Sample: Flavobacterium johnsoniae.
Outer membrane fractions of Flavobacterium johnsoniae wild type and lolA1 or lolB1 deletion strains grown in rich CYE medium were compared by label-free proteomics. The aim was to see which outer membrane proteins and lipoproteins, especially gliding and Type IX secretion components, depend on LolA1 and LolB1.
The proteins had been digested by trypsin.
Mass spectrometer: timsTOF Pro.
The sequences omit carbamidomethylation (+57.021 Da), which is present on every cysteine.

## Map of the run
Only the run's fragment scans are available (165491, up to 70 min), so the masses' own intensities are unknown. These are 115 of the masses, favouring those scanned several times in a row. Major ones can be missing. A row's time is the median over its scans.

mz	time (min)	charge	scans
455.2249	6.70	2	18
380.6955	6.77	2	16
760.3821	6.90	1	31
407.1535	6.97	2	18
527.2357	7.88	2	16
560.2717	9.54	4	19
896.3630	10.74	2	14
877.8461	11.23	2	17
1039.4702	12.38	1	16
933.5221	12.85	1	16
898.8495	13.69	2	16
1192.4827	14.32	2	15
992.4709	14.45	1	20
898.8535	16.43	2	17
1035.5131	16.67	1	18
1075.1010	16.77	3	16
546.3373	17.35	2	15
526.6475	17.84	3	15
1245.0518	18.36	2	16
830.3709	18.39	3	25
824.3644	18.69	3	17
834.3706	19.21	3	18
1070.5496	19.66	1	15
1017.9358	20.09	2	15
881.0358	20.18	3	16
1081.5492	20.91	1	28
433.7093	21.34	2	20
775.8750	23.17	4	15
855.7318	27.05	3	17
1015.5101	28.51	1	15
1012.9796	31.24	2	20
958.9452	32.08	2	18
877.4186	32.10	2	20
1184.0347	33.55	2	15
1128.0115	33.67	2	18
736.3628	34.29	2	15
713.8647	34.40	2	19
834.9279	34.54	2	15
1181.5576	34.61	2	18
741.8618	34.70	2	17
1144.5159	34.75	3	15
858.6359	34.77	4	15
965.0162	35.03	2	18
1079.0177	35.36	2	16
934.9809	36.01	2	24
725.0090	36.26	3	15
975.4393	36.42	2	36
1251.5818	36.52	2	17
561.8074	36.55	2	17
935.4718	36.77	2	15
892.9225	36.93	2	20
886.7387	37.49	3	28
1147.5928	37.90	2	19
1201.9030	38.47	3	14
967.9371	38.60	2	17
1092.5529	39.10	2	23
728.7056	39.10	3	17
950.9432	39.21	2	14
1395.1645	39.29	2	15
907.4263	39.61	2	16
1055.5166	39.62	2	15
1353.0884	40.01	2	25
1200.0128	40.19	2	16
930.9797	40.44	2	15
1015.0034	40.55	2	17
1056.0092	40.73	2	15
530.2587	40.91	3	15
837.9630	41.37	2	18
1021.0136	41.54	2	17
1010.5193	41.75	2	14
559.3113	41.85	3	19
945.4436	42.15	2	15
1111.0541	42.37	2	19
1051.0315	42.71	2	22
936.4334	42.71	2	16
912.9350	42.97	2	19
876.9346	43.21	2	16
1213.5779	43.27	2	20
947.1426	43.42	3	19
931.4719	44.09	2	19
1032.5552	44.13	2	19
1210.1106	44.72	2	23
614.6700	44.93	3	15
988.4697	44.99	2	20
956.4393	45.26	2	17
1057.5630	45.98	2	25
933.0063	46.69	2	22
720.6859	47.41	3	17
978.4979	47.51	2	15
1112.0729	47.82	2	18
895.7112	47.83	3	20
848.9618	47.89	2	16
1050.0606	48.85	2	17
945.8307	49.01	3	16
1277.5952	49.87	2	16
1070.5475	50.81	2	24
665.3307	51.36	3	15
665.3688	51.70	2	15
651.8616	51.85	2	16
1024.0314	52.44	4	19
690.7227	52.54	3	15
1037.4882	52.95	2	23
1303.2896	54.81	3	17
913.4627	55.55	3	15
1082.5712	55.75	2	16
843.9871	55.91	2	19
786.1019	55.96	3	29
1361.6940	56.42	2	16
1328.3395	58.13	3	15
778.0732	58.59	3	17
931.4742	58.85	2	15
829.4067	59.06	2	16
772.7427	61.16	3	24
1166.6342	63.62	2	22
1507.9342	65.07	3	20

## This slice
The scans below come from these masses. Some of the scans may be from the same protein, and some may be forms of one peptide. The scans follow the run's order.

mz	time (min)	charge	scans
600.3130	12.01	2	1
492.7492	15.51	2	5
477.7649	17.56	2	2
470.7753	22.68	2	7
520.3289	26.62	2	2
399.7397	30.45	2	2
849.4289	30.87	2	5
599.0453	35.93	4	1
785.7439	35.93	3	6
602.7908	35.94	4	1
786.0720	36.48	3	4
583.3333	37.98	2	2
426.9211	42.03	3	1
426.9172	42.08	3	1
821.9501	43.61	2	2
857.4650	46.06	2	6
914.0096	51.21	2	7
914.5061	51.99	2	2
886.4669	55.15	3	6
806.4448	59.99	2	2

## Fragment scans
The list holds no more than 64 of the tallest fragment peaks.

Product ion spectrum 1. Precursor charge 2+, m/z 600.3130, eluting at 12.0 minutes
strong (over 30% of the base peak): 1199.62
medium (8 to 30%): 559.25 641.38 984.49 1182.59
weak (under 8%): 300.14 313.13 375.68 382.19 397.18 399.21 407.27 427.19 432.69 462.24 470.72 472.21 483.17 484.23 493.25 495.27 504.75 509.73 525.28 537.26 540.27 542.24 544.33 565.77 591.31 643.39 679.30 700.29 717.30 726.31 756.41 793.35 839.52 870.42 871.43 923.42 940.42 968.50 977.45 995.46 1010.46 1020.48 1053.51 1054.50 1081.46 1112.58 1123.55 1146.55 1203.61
Proposed peptide: SKNNDPHFIK (99%)
Source protein: Lipoprotein (SAMN05444388_11834, A0A1M5VLB3)
Ions assigned:
  382.19 internal PHF
  397.18 b_7^2+
  407.27 y_3
  427.19 b_4-NH3
  470.72 b_8^2+
  484.23 y_8-NH3^2+
  495.27 internal PHFI
  544.33 y_4
  559.25 b_5
  591.31 p-H2O^2+
  641.38 y_5
  756.41 y_6
  793.35 b_7
  940.42 b_8
  984.49 y_8
  1053.51 b_9
  1112.58 y_9
  1199.62 p

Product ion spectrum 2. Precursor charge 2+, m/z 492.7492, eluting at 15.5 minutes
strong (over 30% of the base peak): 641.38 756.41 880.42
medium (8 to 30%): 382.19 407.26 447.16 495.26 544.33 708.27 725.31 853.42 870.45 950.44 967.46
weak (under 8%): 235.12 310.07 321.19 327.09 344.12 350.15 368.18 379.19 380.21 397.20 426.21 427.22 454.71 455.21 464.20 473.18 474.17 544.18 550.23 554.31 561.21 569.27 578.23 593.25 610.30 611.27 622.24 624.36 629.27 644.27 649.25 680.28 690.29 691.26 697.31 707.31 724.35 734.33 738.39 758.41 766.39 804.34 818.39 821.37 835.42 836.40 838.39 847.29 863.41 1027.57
Compared with scan 1, the neutral mass is about 215.13 Da lighter. Shared peaks include that scan's y_3, y_4, y_5 and y_6. Shifted by that mass: that scan's b_5 to 344.12 (b_3 here), b_7 to 578.23 (b_5 here), b_8 to 725.31 (b_6 here), b_9 to 838.39 (b_7 here).
Proposed peptide: NNDPHFIK (99%)
Source protein: Lipoprotein (SAMN05444388_11834, A0A1M5VLB3)
Ions assigned:
  235.12 internal PH
  321.19 y_5^2+
  327.09 b_3-NH3
  344.12 b_3
  350.15 internal DPH
  382.19 internal PHF
  407.26 y_3
  427.22 y_7-NH3^2+
  544.33 y_4
  561.21 b_5-NH3
  578.23 b_5
  641.38 y_5
  697.31 a_6
  708.27 b_6-NH3
  725.31 b_6
  738.39 y_6-H2O
  756.41 y_6
  838.39 b_7
  853.42 y_7-NH3
  870.45 y_7

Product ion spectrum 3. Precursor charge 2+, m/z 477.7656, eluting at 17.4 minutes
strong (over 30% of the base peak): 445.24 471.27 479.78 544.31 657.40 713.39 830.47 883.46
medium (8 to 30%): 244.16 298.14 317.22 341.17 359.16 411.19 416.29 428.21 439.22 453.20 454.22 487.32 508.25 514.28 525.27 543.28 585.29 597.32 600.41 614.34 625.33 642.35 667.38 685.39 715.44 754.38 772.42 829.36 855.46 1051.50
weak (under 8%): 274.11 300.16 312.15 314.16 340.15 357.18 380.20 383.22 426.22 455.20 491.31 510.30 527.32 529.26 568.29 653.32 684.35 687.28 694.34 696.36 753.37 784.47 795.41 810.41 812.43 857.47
Proposed peptide: VT[-18.0106]DIVSNPK (85%)
Source protein: Lipoprotein (SAMN05444388_11834, A0A1M5VLB3)
Ions assigned:
  244.16 y_2
  298.14 b_3
  312.15 internal T[-18.0106]DI
  428.21 y_4-NH3
  445.24 y_4
  510.30 b_5
  544.31 y_5
  597.32 b_6
  657.40 y_6
  694.34 b_7-NH3
  772.42 y_7
  855.46 y_8

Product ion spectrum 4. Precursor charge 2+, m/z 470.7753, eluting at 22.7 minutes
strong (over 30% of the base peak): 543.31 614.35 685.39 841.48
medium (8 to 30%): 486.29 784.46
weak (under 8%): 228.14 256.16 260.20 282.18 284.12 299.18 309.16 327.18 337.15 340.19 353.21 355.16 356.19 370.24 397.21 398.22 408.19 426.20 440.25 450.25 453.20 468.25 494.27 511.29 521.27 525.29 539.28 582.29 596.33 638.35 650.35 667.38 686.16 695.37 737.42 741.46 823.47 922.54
Proposed peptide: VGVAAGPELK (99%)
Source protein: Lipoprotein (SAMN05444388_11834, A0A1M5VLB3)
Ions assigned:
  260.20 y_2
  284.12 internal GPE
  340.19 internal PEL
  355.16 internal AGPE
  397.21 internal GPEL
  486.29 y_4
  543.31 y_5
  596.33 y_6-H2O
  614.35 y_6
  667.38 y_7-H2O
  685.39 y_7
  784.46 y_8
  823.47 y_9-H2O
  841.48 y_9

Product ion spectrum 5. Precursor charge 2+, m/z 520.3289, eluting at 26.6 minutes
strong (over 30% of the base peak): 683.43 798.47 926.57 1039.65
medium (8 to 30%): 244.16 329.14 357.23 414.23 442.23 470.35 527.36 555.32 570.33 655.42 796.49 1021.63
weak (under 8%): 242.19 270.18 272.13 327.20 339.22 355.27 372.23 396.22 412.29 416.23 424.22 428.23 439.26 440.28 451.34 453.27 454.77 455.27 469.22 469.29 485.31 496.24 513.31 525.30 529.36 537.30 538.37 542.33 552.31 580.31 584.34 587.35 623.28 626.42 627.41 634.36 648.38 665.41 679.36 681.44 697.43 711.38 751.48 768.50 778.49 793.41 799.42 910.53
Proposed peptide: LKDGVGLLPK (99%)
Source protein: Lipoprotein (SAMN05444388_11834, A0A1M5VLB3)
Ions assigned:
  242.19 b_2
  244.16 y_2
  270.18 internal VGL
  327.20 internal GVGL
  329.14 internal DGVG
  396.22 b_4-H2O
  414.23 b_4
  455.27 y_9-NH3^2+
  485.31 a_5
  513.31 b_5
  527.36 y_5
  542.33 a_6
  552.31 b_6-H2O
  570.33 b_6
  626.42 y_6
  768.50 a_8
  778.49 b_8-H2O
  796.49 b_8
  798.47 y_8
  926.57 y_9
  1039.65 p

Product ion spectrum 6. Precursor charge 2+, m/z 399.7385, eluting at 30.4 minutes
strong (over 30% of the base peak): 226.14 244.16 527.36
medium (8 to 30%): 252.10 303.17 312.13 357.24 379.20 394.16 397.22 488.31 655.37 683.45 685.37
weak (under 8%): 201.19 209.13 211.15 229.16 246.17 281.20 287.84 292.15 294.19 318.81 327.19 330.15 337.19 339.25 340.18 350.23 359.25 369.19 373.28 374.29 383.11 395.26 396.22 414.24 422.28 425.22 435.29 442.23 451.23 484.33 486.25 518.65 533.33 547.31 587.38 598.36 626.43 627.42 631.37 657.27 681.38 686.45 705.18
Relative to scan 5, the neutral mass is about 241.18 Da lighter. Recurring here: that scan's y_2, y_5 and y_6.
Proposed peptide: DGVGLLPK (98%)
Source protein: Lipoprotein (SAMN05444388_11834, A0A1M5VLB3)
Ions assigned:
  244.16 y_2
  442.23 b_5
  527.36 y_5
  626.43 y_6
  683.45 y_7

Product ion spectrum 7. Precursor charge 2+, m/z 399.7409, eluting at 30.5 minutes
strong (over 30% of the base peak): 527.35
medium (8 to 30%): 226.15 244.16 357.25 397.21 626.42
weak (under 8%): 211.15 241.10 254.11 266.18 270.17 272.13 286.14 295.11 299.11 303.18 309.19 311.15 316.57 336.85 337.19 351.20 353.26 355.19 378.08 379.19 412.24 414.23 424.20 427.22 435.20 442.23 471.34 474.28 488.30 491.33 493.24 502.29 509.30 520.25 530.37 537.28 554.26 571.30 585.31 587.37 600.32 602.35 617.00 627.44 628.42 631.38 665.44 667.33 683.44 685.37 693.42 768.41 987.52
The same precursor as scan 6 and at about the same time. The peaks in common include that scan's b_5, y_2, y_5, y_6 and y_7.
Proposed peptide: DGVGLLPK (99%)
Source protein: Lipoprotein (SAMN05444388_11834, A0A1M5VLB3)
Ions assigned:
  211.15 internal LP
  244.16 y_2
  254.11 b_3-H2O
  272.13 b_3
  357.25 y_3
  414.23 a_5
  442.23 b_5
  527.35 y_5
  626.42 y_6
  683.44 y_7

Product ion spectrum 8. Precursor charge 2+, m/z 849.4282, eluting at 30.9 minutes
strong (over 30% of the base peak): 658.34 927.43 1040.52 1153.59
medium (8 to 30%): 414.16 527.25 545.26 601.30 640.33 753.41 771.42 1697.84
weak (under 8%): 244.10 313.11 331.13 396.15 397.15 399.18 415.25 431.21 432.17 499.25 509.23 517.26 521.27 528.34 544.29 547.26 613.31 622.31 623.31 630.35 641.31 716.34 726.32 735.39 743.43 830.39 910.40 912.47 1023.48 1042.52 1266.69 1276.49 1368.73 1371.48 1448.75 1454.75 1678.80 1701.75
Proposed peptide: NESTIIIPNDPTNGGR (99%)
Source protein: Lipoprotein (SAMN05444388_11834, A0A1M5VLB3)
Ions assigned:
  244.10 b_2
  313.11 b_3-H2O
  331.13 b_3
  414.16 b_4-H2O
  415.25 internal STII
  431.21 internal ESTI
  432.17 b_4
  517.26 a_5
  527.25 b_5-H2O
  545.26 b_5
  601.30 y_6
  630.35 a_6
  640.33 b_6-H2O
  641.31 b_6-NH3
  658.34 b_6
  716.34 y_7
  743.43 a_7
  753.41 b_7-H2O
  771.42 b_7
  910.40 y_9-NH3
  927.43 y_9
  1023.48 y_10-NH3
  1040.52 y_10
  1153.59 y_11
  1266.69 y_12
  1454.75 y_14

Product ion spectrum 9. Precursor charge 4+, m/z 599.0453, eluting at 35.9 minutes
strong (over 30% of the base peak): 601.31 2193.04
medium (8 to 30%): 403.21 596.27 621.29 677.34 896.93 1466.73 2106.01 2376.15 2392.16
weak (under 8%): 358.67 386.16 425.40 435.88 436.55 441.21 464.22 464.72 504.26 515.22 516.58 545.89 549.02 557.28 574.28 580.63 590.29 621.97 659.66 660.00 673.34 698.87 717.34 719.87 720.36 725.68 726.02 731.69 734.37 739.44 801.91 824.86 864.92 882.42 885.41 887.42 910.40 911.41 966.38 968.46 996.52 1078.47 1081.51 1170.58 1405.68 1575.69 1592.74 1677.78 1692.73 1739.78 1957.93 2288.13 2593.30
Proposed peptide: none found

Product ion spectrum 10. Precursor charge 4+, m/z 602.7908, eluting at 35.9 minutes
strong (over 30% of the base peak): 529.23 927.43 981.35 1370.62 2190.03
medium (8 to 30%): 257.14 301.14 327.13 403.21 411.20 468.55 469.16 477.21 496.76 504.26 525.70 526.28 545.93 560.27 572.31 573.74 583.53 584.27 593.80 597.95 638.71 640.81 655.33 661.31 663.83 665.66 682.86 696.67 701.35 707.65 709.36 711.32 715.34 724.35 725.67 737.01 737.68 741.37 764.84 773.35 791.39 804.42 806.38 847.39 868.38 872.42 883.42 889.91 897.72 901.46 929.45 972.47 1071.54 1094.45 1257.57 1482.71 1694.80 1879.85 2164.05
Proposed peptide: SLSELKNESTIIIPNDPTNGGR + an iron(III) ion in place of three protons (+52.911 Da) (site open) (30%)
Source protein: Lipoprotein (SAMN05444388_11834, A0A1M5VLB3), if the peptide is right
Ions assigned:
  403.21 y_4
  504.26 y_5
  707.65 y_19^3+
  741.37 b_13^2+
  927.43 y_9
  2190.03 y_20-H2O

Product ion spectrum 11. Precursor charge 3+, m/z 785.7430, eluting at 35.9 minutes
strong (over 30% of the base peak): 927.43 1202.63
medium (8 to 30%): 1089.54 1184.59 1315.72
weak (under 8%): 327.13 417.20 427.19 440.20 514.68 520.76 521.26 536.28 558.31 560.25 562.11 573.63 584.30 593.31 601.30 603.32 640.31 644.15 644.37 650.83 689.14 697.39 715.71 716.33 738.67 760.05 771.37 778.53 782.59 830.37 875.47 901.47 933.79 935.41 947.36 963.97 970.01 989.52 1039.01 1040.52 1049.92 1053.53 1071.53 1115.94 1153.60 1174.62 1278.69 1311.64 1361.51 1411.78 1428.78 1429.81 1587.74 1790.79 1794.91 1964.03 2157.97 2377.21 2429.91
Compared with scan 8, the neutral mass is about 657.37 Da heavier. The peaks in common include that scan's y_6, y_7, y_9, y_10 and y_11. Moved by the same mass: scan 8's b_2 to 901.47 (b_8 here), b_4 to 1089.54 (b_10 here), b_5 to 1202.63 (b_11 here), b_6 to 1315.72 (b_12 here), b_7 to 1428.78 (b_13 here).
Proposed peptide: SLSELKNESTIIIPNDPTNGGR (90%)
Source protein: Lipoprotein (SAMN05444388_11834, A0A1M5VLB3)
Ions assigned:
  417.20 b_4
  520.76 y_10^2+
  536.28 b_10-H2O^2+
  593.31 b_11-NH3^2+
  601.30 y_6
  716.33 y_7
  830.37 y_8
  901.47 b_8
  927.43 y_9
  970.01 y_18^2+
  1040.52 y_10
  1053.53 b_20-H2O^2+
  1071.53 b_10-H2O
  1089.54 b_10
  1153.60 y_11
  1184.59 b_11-H2O
  1202.63 b_11
  1315.72 b_12
  1411.78 b_13-NH3
  1428.78 b_13

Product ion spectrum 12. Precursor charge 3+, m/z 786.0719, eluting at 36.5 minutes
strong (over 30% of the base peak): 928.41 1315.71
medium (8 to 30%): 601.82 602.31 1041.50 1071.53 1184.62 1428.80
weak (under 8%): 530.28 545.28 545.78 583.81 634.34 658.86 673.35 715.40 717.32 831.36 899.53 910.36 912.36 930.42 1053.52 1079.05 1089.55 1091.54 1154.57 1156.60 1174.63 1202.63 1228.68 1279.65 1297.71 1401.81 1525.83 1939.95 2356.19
Compared with scan 11, the neutral mass is about 0.99 Da heavier. Recurring here: scan 11's b_10, b_11, b_12 and b_13. Moved by the same mass: scan 11's y_7 to 717.32, y_8 to 831.36, y_9 to 928.41, y_10 to 1041.50, y_11 to 1154.57.
Proposed peptide: SLSELKNESTIIIPNDPTN[+0.9840]GGR (80%)
Source protein: Lipoprotein (SAMN05444388_11834, A0A1M5VLB3), if the peptide is right
Ions assigned:
  530.28 b_5
  545.28 b_10^2+
  601.82 b_11^2+
  634.34 y_12^2+
  717.32 y_7
  831.36 y_8
  928.41 y_9
  1041.50 y_10
  1071.53 b_10-H2O
  1089.55 b_10
  1091.54 b_21^2+
  1154.57 y_11
  1174.63 a_11
  1184.62 b_11-H2O
  1202.63 b_11
  1297.71 b_12-H2O
  1315.71 b_12
  1428.80 b_13

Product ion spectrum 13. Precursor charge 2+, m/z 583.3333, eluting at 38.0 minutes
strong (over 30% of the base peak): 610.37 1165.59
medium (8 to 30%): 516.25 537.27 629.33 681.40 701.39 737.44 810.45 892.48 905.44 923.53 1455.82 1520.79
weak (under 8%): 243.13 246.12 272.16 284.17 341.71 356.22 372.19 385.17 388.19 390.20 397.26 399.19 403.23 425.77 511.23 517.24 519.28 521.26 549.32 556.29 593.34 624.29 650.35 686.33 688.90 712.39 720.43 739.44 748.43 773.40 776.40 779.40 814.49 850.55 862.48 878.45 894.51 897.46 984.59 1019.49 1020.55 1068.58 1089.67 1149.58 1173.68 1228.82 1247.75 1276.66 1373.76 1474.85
Proposed peptide: LELEAPQLPR (99%)
Source protein: Lipoprotein (SAMN05444388_11834, A0A1M5VLB3)
Ions assigned:
  243.13 b_2
  356.22 b_3
  556.29 b_5
  593.34 y_5-NH3
  610.37 y_5
  681.40 y_6
  810.45 y_7
  923.53 y_8

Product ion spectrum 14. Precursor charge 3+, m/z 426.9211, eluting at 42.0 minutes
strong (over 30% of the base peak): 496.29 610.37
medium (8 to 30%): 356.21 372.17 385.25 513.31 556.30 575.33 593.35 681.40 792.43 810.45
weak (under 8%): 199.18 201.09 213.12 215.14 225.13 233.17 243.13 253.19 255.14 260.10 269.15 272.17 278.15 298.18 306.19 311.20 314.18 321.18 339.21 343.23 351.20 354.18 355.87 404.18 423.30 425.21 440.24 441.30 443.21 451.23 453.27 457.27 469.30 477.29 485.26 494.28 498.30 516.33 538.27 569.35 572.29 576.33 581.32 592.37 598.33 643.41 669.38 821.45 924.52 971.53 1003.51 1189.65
Compared with scan 13, the neutral mass is about 113.09 Da heavier. Shared peaks include scan 13's y_5, y_6 and y_7. Shifted by that mass: scan 13's b_3 to 469.30 (b_4 here), b_5 to 669.38 (b_6 here).
Proposed peptide: ILELEAPQLPR (98%)
Source protein: Lipoprotein (SAMN05444388_11834, A0A1M5VLB3)
Ions assigned:
  199.18 a_2
  201.09 internal EA
  243.13 internal LE
  255.14 y_2-NH3
  272.17 y_2
  372.17 internal ELE
  385.25 y_3
  441.30 a_4
  443.21 internal ELEA
  453.27 y_8-H2O^2+
  469.30 b_4
  496.29 y_4-NH3
  513.31 y_4
  593.35 y_5-NH3
  610.37 y_5
  669.38 b_6
  681.40 y_6
  792.43 y_7-H2O
  810.45 y_7

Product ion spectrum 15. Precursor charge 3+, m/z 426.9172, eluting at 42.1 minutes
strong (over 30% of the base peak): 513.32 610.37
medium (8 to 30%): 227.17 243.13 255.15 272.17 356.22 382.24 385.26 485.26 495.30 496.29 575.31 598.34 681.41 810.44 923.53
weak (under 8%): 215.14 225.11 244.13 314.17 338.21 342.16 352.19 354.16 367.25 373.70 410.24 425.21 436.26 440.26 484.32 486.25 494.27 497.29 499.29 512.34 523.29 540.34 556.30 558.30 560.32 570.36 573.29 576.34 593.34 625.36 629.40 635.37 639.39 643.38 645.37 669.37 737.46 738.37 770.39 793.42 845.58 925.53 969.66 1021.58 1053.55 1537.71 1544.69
The same precursor as scan 14 and at about the same time. Shared peaks include that scan's b_6, y_2, y_3, y_4, y_5, y_6 and y_7.
Proposed peptide: ILELEAPQLPR (99%)
Source protein: Lipoprotein (SAMN05444388_11834, A0A1M5VLB3)
Ions assigned:
  227.17 b_2
  255.15 y_2-NH3
  272.17 y_2
  314.17 internal LEA
  338.21 b_3-H2O
  356.22 b_3
  367.25 y_3-H2O
  385.26 y_3
  410.24 internal APQL
  495.30 y_4-H2O
  496.29 y_4-NH3
  513.32 y_4
  593.34 y_5-NH3
  598.34 b_5
  610.37 y_5
  669.37 b_6
  681.41 y_6
  793.42 y_7-NH3
  810.44 y_7
  923.53 y_8

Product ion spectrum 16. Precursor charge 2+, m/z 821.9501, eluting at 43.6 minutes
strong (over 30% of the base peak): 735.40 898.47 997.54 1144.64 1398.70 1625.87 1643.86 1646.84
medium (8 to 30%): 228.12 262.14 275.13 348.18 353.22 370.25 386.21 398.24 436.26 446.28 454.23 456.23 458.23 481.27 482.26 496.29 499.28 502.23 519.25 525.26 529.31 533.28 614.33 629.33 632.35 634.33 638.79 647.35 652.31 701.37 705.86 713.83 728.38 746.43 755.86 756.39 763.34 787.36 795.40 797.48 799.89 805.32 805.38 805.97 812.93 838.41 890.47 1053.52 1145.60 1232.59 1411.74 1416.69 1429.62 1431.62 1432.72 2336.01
Proposed peptide: IIGNTFVYPIAGYSK (99%)
Source protein: Lipoprotein (SAMN05444388_11834, A0A1M5VLB3)
Ions assigned:
  398.24 b_4
  454.23 y_4
  481.27 b_5-H2O
  482.26 b_5-NH3
  499.28 b_5
  525.26 y_5
  614.33 y_11-H2O^2+
  629.33 b_6-NH3
  735.40 y_7
  756.39 y_14-H2O^2+
  812.93 p-H2O^2+
  890.47 b_8-H2O
  898.47 y_8
  997.54 y_9
  1398.70 y_13-H2O
  1416.69 y_13

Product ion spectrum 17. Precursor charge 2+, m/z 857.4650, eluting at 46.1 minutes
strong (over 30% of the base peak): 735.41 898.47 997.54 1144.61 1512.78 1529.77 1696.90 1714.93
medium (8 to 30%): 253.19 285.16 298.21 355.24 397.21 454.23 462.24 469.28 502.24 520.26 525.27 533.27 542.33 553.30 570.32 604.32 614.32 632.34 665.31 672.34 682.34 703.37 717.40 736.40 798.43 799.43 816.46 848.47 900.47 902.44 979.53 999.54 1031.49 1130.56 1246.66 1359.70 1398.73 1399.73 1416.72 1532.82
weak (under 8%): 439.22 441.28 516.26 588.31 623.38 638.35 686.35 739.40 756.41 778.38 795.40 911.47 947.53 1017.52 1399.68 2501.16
Relative to scan 16, this peptide measures about 71.03 Da heavier. Recurring here: that scan's y_4, y_5, y_7, y_8, y_9 and y_13. Moved by the same mass: scan 16's b_5 to 570.32 (b_6 here).
Proposed peptide: AIIGNTFVYPIAGYSK (99%)
Source protein: Lipoprotein (SAMN05444388_11834, A0A1M5VLB3)
Ions assigned:
  285.16 internal IGN
  298.21 b_3
  355.24 b_4
  397.21 y_3
  441.28 a_5
  454.23 y_4
  469.28 b_5
  525.27 y_5
  553.30 b_6-NH3
  570.32 b_6
  614.32 y_11-H2O^2+
  638.35 y_6
  717.40 b_7
  735.41 y_7
  756.41 y_14-H2O^2+
  799.43 b_8-NH3
  816.46 b_8
  848.47 p-H2O^2+
  898.47 y_8
  979.53 b_9
  997.54 y_9
  1144.61 y_10
  1359.70 y_12
  1398.73 y_13-H2O
  1399.68 y_13-NH3
  1399.73 y_13-H2O isotope
  1416.72 y_13
  1512.78 y_14-NH3

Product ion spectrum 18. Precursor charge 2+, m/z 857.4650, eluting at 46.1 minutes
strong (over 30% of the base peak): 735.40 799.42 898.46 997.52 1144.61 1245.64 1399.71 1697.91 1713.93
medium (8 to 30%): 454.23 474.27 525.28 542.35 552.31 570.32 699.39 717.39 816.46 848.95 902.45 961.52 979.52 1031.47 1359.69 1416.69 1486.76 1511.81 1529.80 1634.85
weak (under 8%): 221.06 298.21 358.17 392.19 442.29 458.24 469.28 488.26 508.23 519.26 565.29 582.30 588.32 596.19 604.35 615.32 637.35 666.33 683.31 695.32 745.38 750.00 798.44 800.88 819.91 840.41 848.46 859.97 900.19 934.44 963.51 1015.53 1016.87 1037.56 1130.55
Same precursor as scan 17 and at about the same time. The peaks in common include that scan's b_9, y_4, y_7, y_8, y_9, y_10, y_12 and y_13.
Proposed peptide: AIIGNTFVYPIAGYSK (99%)
Source protein: Lipoprotein (SAMN05444388_11834, A0A1M5VLB3)
Ions assigned:
  298.21 b_3
  454.23 y_4
  469.28 b_5
  552.31 b_6-H2O
  570.32 b_6
  699.39 b_7-H2O
  717.39 b_7
  735.40 y_7
  798.44 b_8-H2O
  816.46 b_8
  848.46 p-H2O^2+
  848.95 p-NH3^2+
  898.46 y_8
  961.52 b_9-H2O
  979.52 b_9
  997.52 y_9
  1144.61 y_10
  1245.64 y_11
  1359.69 y_12
  1399.71 y_13-NH3
  1416.69 y_13
  1529.80 y_14

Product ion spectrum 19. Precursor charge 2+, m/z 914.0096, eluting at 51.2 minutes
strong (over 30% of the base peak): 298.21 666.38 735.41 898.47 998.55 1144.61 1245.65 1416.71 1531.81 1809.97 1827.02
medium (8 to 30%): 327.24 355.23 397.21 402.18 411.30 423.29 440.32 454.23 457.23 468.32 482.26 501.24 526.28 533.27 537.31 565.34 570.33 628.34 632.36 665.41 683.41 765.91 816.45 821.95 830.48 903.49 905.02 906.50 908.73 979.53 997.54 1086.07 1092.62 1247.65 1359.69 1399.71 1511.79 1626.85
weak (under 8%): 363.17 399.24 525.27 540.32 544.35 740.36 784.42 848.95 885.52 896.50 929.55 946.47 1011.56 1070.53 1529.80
Compared with scan 17, the neutral mass is about 113.09 Da heavier. The peaks in common include that scan's y_4, y_5, y_7, y_8, y_9, y_10, y_12 and y_13. Moved by the same mass: scan 17's b_3 to 411.30 (b_4 here), b_4 to 468.32 (b_5 here), b_6 to 683.41 (b_7 here), b_7 to 830.48 (b_8 here), b_8 to 929.55 (b_9 here).
Proposed peptide: LAIIGNTFVYPIAGYSK (99%)
Source protein: Lipoprotein (SAMN05444388_11834, A0A1M5VLB3)
Ions assigned:
  298.21 b_3
  355.23 internal AIIG
  363.17 internal NTF
  397.21 y_3
  411.30 b_4
  454.23 y_4
  468.32 b_5
  525.27 y_5
  565.34 b_6-NH3
  665.41 b_7-H2O
  666.38 b_7-NH3
  683.41 b_7
  735.41 y_7
  821.95 y_15^2+
  830.48 b_8
  848.95 y_16-NH3^2+
  898.47 y_8
  905.02 p-H2O^2+
  929.55 b_9
  979.53 y_9-H2O
  997.54 y_9
  1092.62 b_10
  1144.61 y_10
  1245.65 y_11
  1359.69 y_12
  1399.71 y_13-NH3
  1416.71 y_13
  1511.79 y_14-H2O
  1529.80 y_14
  1827.02 p

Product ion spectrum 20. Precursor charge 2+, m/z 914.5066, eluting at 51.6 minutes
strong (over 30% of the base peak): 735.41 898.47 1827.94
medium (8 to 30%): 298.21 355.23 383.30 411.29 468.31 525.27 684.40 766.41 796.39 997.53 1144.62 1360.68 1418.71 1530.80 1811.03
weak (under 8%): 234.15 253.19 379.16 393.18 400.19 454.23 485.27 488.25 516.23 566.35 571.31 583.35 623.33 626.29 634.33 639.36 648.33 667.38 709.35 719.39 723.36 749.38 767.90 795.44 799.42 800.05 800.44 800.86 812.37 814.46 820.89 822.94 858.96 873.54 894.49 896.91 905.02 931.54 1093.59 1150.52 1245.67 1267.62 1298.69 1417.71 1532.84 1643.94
Compared with scan 19, this peptide measures about 0.99 Da heavier. Recurring here: scan 19's b_5, y_4, y_5, y_7, y_8, y_9, y_10 and y_11. Moved by the same mass: scan 19's b_7 to 684.40, b_10 to 1093.59, y_12 to 1360.68, y_13 to 1417.71, y_14 to 1530.80.
Proposed peptide: LAIIGN[+0.9840]TFVYPIAGYSK (99%)
Source protein: Lipoprotein (SAMN05444388_11834, A0A1M5VLB3)
Ions assigned:
  234.15 y_2
  298.21 b_3
  379.16 internal AGYS
  411.29 b_4
  454.23 y_4
  468.31 b_5
  525.27 y_5
  583.35 b_6
  623.33 y_11^2+
  684.40 b_7
  709.35 y_13^2+
  735.41 y_7
  898.47 y_8
  997.53 y_9
  1093.59 b_10
  1144.62 y_10
  1245.67 y_11
  1360.68 y_12
  1417.71 y_13
  1530.80 y_14

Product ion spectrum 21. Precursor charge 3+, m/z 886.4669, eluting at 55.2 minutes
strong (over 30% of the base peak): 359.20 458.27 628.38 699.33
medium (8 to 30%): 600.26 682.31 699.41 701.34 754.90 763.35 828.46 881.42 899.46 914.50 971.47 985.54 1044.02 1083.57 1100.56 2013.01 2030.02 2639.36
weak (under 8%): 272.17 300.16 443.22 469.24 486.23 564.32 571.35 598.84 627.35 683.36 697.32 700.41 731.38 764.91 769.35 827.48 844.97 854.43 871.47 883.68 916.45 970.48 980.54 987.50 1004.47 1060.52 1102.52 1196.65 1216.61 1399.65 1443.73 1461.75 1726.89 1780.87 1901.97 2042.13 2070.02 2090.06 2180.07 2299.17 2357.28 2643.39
Proposed peptide: ALDDANVSIAIINNTFASQAGLVPSR (99%)
Source protein: Lipoprotein (SAMN05444388_11834, A0A1M5VLB3)
Ions assigned:
  300.16 b_3
  359.20 y_3
  458.27 y_4
  486.23 b_5
  571.35 y_5
  600.26 b_6
  628.38 y_6
  682.31 b_7-NH3
  699.33 b_7
  699.41 y_7
  731.38 y_14^2+
  769.35 b_8-NH3
  827.48 y_8
  871.47 y_17-NH3^2+
  881.42 b_9-H2O
  899.46 b_9
  914.50 y_9
  970.48 b_10
  985.54 y_10
  1083.57 b_11
  1196.65 b_12
  1216.61 y_12-NH3
  1443.73 y_14-H2O
  1461.75 y_14
  1726.89 b_17-NH3
  2013.01 b_20-NH3
  2030.02 b_20
  2070.02 b_21-NH3
  2299.17 b_23

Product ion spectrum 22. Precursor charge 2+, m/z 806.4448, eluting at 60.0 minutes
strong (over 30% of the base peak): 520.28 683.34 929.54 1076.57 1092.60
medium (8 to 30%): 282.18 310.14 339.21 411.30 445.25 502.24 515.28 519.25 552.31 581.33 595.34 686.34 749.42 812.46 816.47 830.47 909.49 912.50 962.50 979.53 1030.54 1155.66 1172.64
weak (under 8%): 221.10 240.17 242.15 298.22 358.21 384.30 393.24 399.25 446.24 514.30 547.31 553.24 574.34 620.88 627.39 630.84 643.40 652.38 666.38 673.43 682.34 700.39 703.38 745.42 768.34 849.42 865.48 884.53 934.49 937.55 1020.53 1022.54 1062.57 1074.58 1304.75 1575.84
Compared with scan 19, this peptide measures about 215.13 Da lighter. Shared peaks include scan 19's b_4, b_8, b_9 and b_10. Shifted by that mass: that scan's y_5 to 310.14 (y_3 here), y_7 to 520.28 (y_5 here), y_8 to 683.34 (y_6 here), y_11 to 1030.54 (y_9 here).
Proposed peptide: LAIIGNTFVYPIAGY (90%)
Source protein: Lipoprotein (SAMN05444388_11834, A0A1M5VLB3)
Ions assigned:
  242.15 internal IAG
  282.18 internal PIA
  310.14 y_3
  339.21 internal PIAG
  411.30 b_4
  445.25 internal YPIA
  520.28 y_5
  666.38 b_7-NH3
  683.34 y_6
  812.46 b_8-H2O
  830.47 b_8
  912.50 b_9-NH3
  929.54 b_9
  1030.54 y_9
  1074.58 b_10-H2O
  1092.60 b_10
  1172.64 b_11-NH3

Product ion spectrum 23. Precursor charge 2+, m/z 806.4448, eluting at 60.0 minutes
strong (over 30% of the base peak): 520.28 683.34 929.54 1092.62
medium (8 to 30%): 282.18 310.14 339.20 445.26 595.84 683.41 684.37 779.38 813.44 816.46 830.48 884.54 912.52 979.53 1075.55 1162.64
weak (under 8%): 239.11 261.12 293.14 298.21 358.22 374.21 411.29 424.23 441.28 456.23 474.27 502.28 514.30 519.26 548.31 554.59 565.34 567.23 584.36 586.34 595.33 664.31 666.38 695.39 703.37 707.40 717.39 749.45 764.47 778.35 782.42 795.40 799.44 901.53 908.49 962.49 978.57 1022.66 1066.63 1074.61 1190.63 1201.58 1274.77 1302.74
Same precursor as scan 22 and at about the same time. The peaks in common include that scan's b_4, b_8, b_9, b_10, y_3, y_5 and y_6.
Proposed peptide: LAIIGNTFVYPIAGY (99%)
Source protein: Lipoprotein (SAMN05444388_11834, A0A1M5VLB3)
Ions assigned:
  239.11 y_2
  261.12 internal YP
  282.18 internal PIA
  298.21 b_3
  310.14 y_3
  339.20 internal PIAG
  374.21 internal YPI
  411.29 b_4
  520.28 y_5
  565.34 b_6-NH3
  666.38 b_7-NH3
  683.34 y_6
  683.41 b_7
  782.42 y_7
  813.44 b_8-NH3
  830.48 b_8
  912.52 b_9-NH3
  929.54 b_9
  1074.61 b_10-H2O
  1092.62 b_10
  1201.58 y_11
  1302.74 b_12

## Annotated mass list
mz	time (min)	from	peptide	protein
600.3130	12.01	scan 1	SKNNDPHFIK	Lipoprotein (A0A1M5VLB3)
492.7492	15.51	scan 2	NNDPHFIK	Lipoprotein (A0A1M5VLB3)
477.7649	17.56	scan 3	VT[-18.0106]DIVSNPK	Lipoprotein (A0A1M5VLB3)
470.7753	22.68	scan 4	VGVAAGPELK	Lipoprotein (A0A1M5VLB3)
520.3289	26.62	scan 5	LKDGVGLLPK	Lipoprotein (A0A1M5VLB3)
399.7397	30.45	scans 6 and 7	DGVGLLPK	Lipoprotein (A0A1M5VLB3)
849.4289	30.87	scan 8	NESTIIIPNDPTNGGR	Lipoprotein (A0A1M5VLB3)
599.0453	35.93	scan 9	unlabelled	-
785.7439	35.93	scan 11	SLSELKNESTIIIPNDPTNGGR	Lipoprotein (A0A1M5VLB3)
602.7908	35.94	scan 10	SLSELKNESTIIIPNDPTNGGR and an iron(III) ion in place of three protons (+52.911 Da), position not fixed by the fragments (only a guess)	Lipoprotein (A0A1M5VLB3), if the peptide is right
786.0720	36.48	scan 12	SLSELKNESTIIIPNDPTN[+0.9840]GGR (uncertain)	Lipoprotein (A0A1M5VLB3), if the peptide is right
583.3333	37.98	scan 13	LELEAPQLPR	Lipoprotein (A0A1M5VLB3)
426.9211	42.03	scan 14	ILELEAPQLPR	Lipoprotein (A0A1M5VLB3)
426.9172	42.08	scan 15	ILELEAPQLPR	Lipoprotein (A0A1M5VLB3)
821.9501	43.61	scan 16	IIGNTFVYPIAGYSK	Lipoprotein (A0A1M5VLB3)
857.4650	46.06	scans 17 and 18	AIIGNTFVYPIAGYSK	Lipoprotein (A0A1M5VLB3)
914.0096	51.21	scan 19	LAIIGNTFVYPIAGYSK	Lipoprotein (A0A1M5VLB3)
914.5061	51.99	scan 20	LAIIGN[+0.9840]TFVYPIAGYSK	Lipoprotein (A0A1M5VLB3)
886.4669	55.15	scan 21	ALDDANVSIAIINNTFASQAGLVPSR	Lipoprotein (A0A1M5VLB3)
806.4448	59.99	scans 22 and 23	LAIIGNTFVYPIAGY	Lipoprotein (A0A1M5VLB3)

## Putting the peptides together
- Scans 1, 2, 3, 4, 5, 6, 7, 8, 11, 13, 14, 15, 16, 17, 18, 19, 20, 21, 22 and 23: 15 peptides of Lipoprotein (SAMN05444388_11834, A0A1M5VLB3). These scans cover residues 24-43, 102-118, 122-143, 156-174 and 178-214 of its 270 residues. Scans 10 and 12 may belong here too.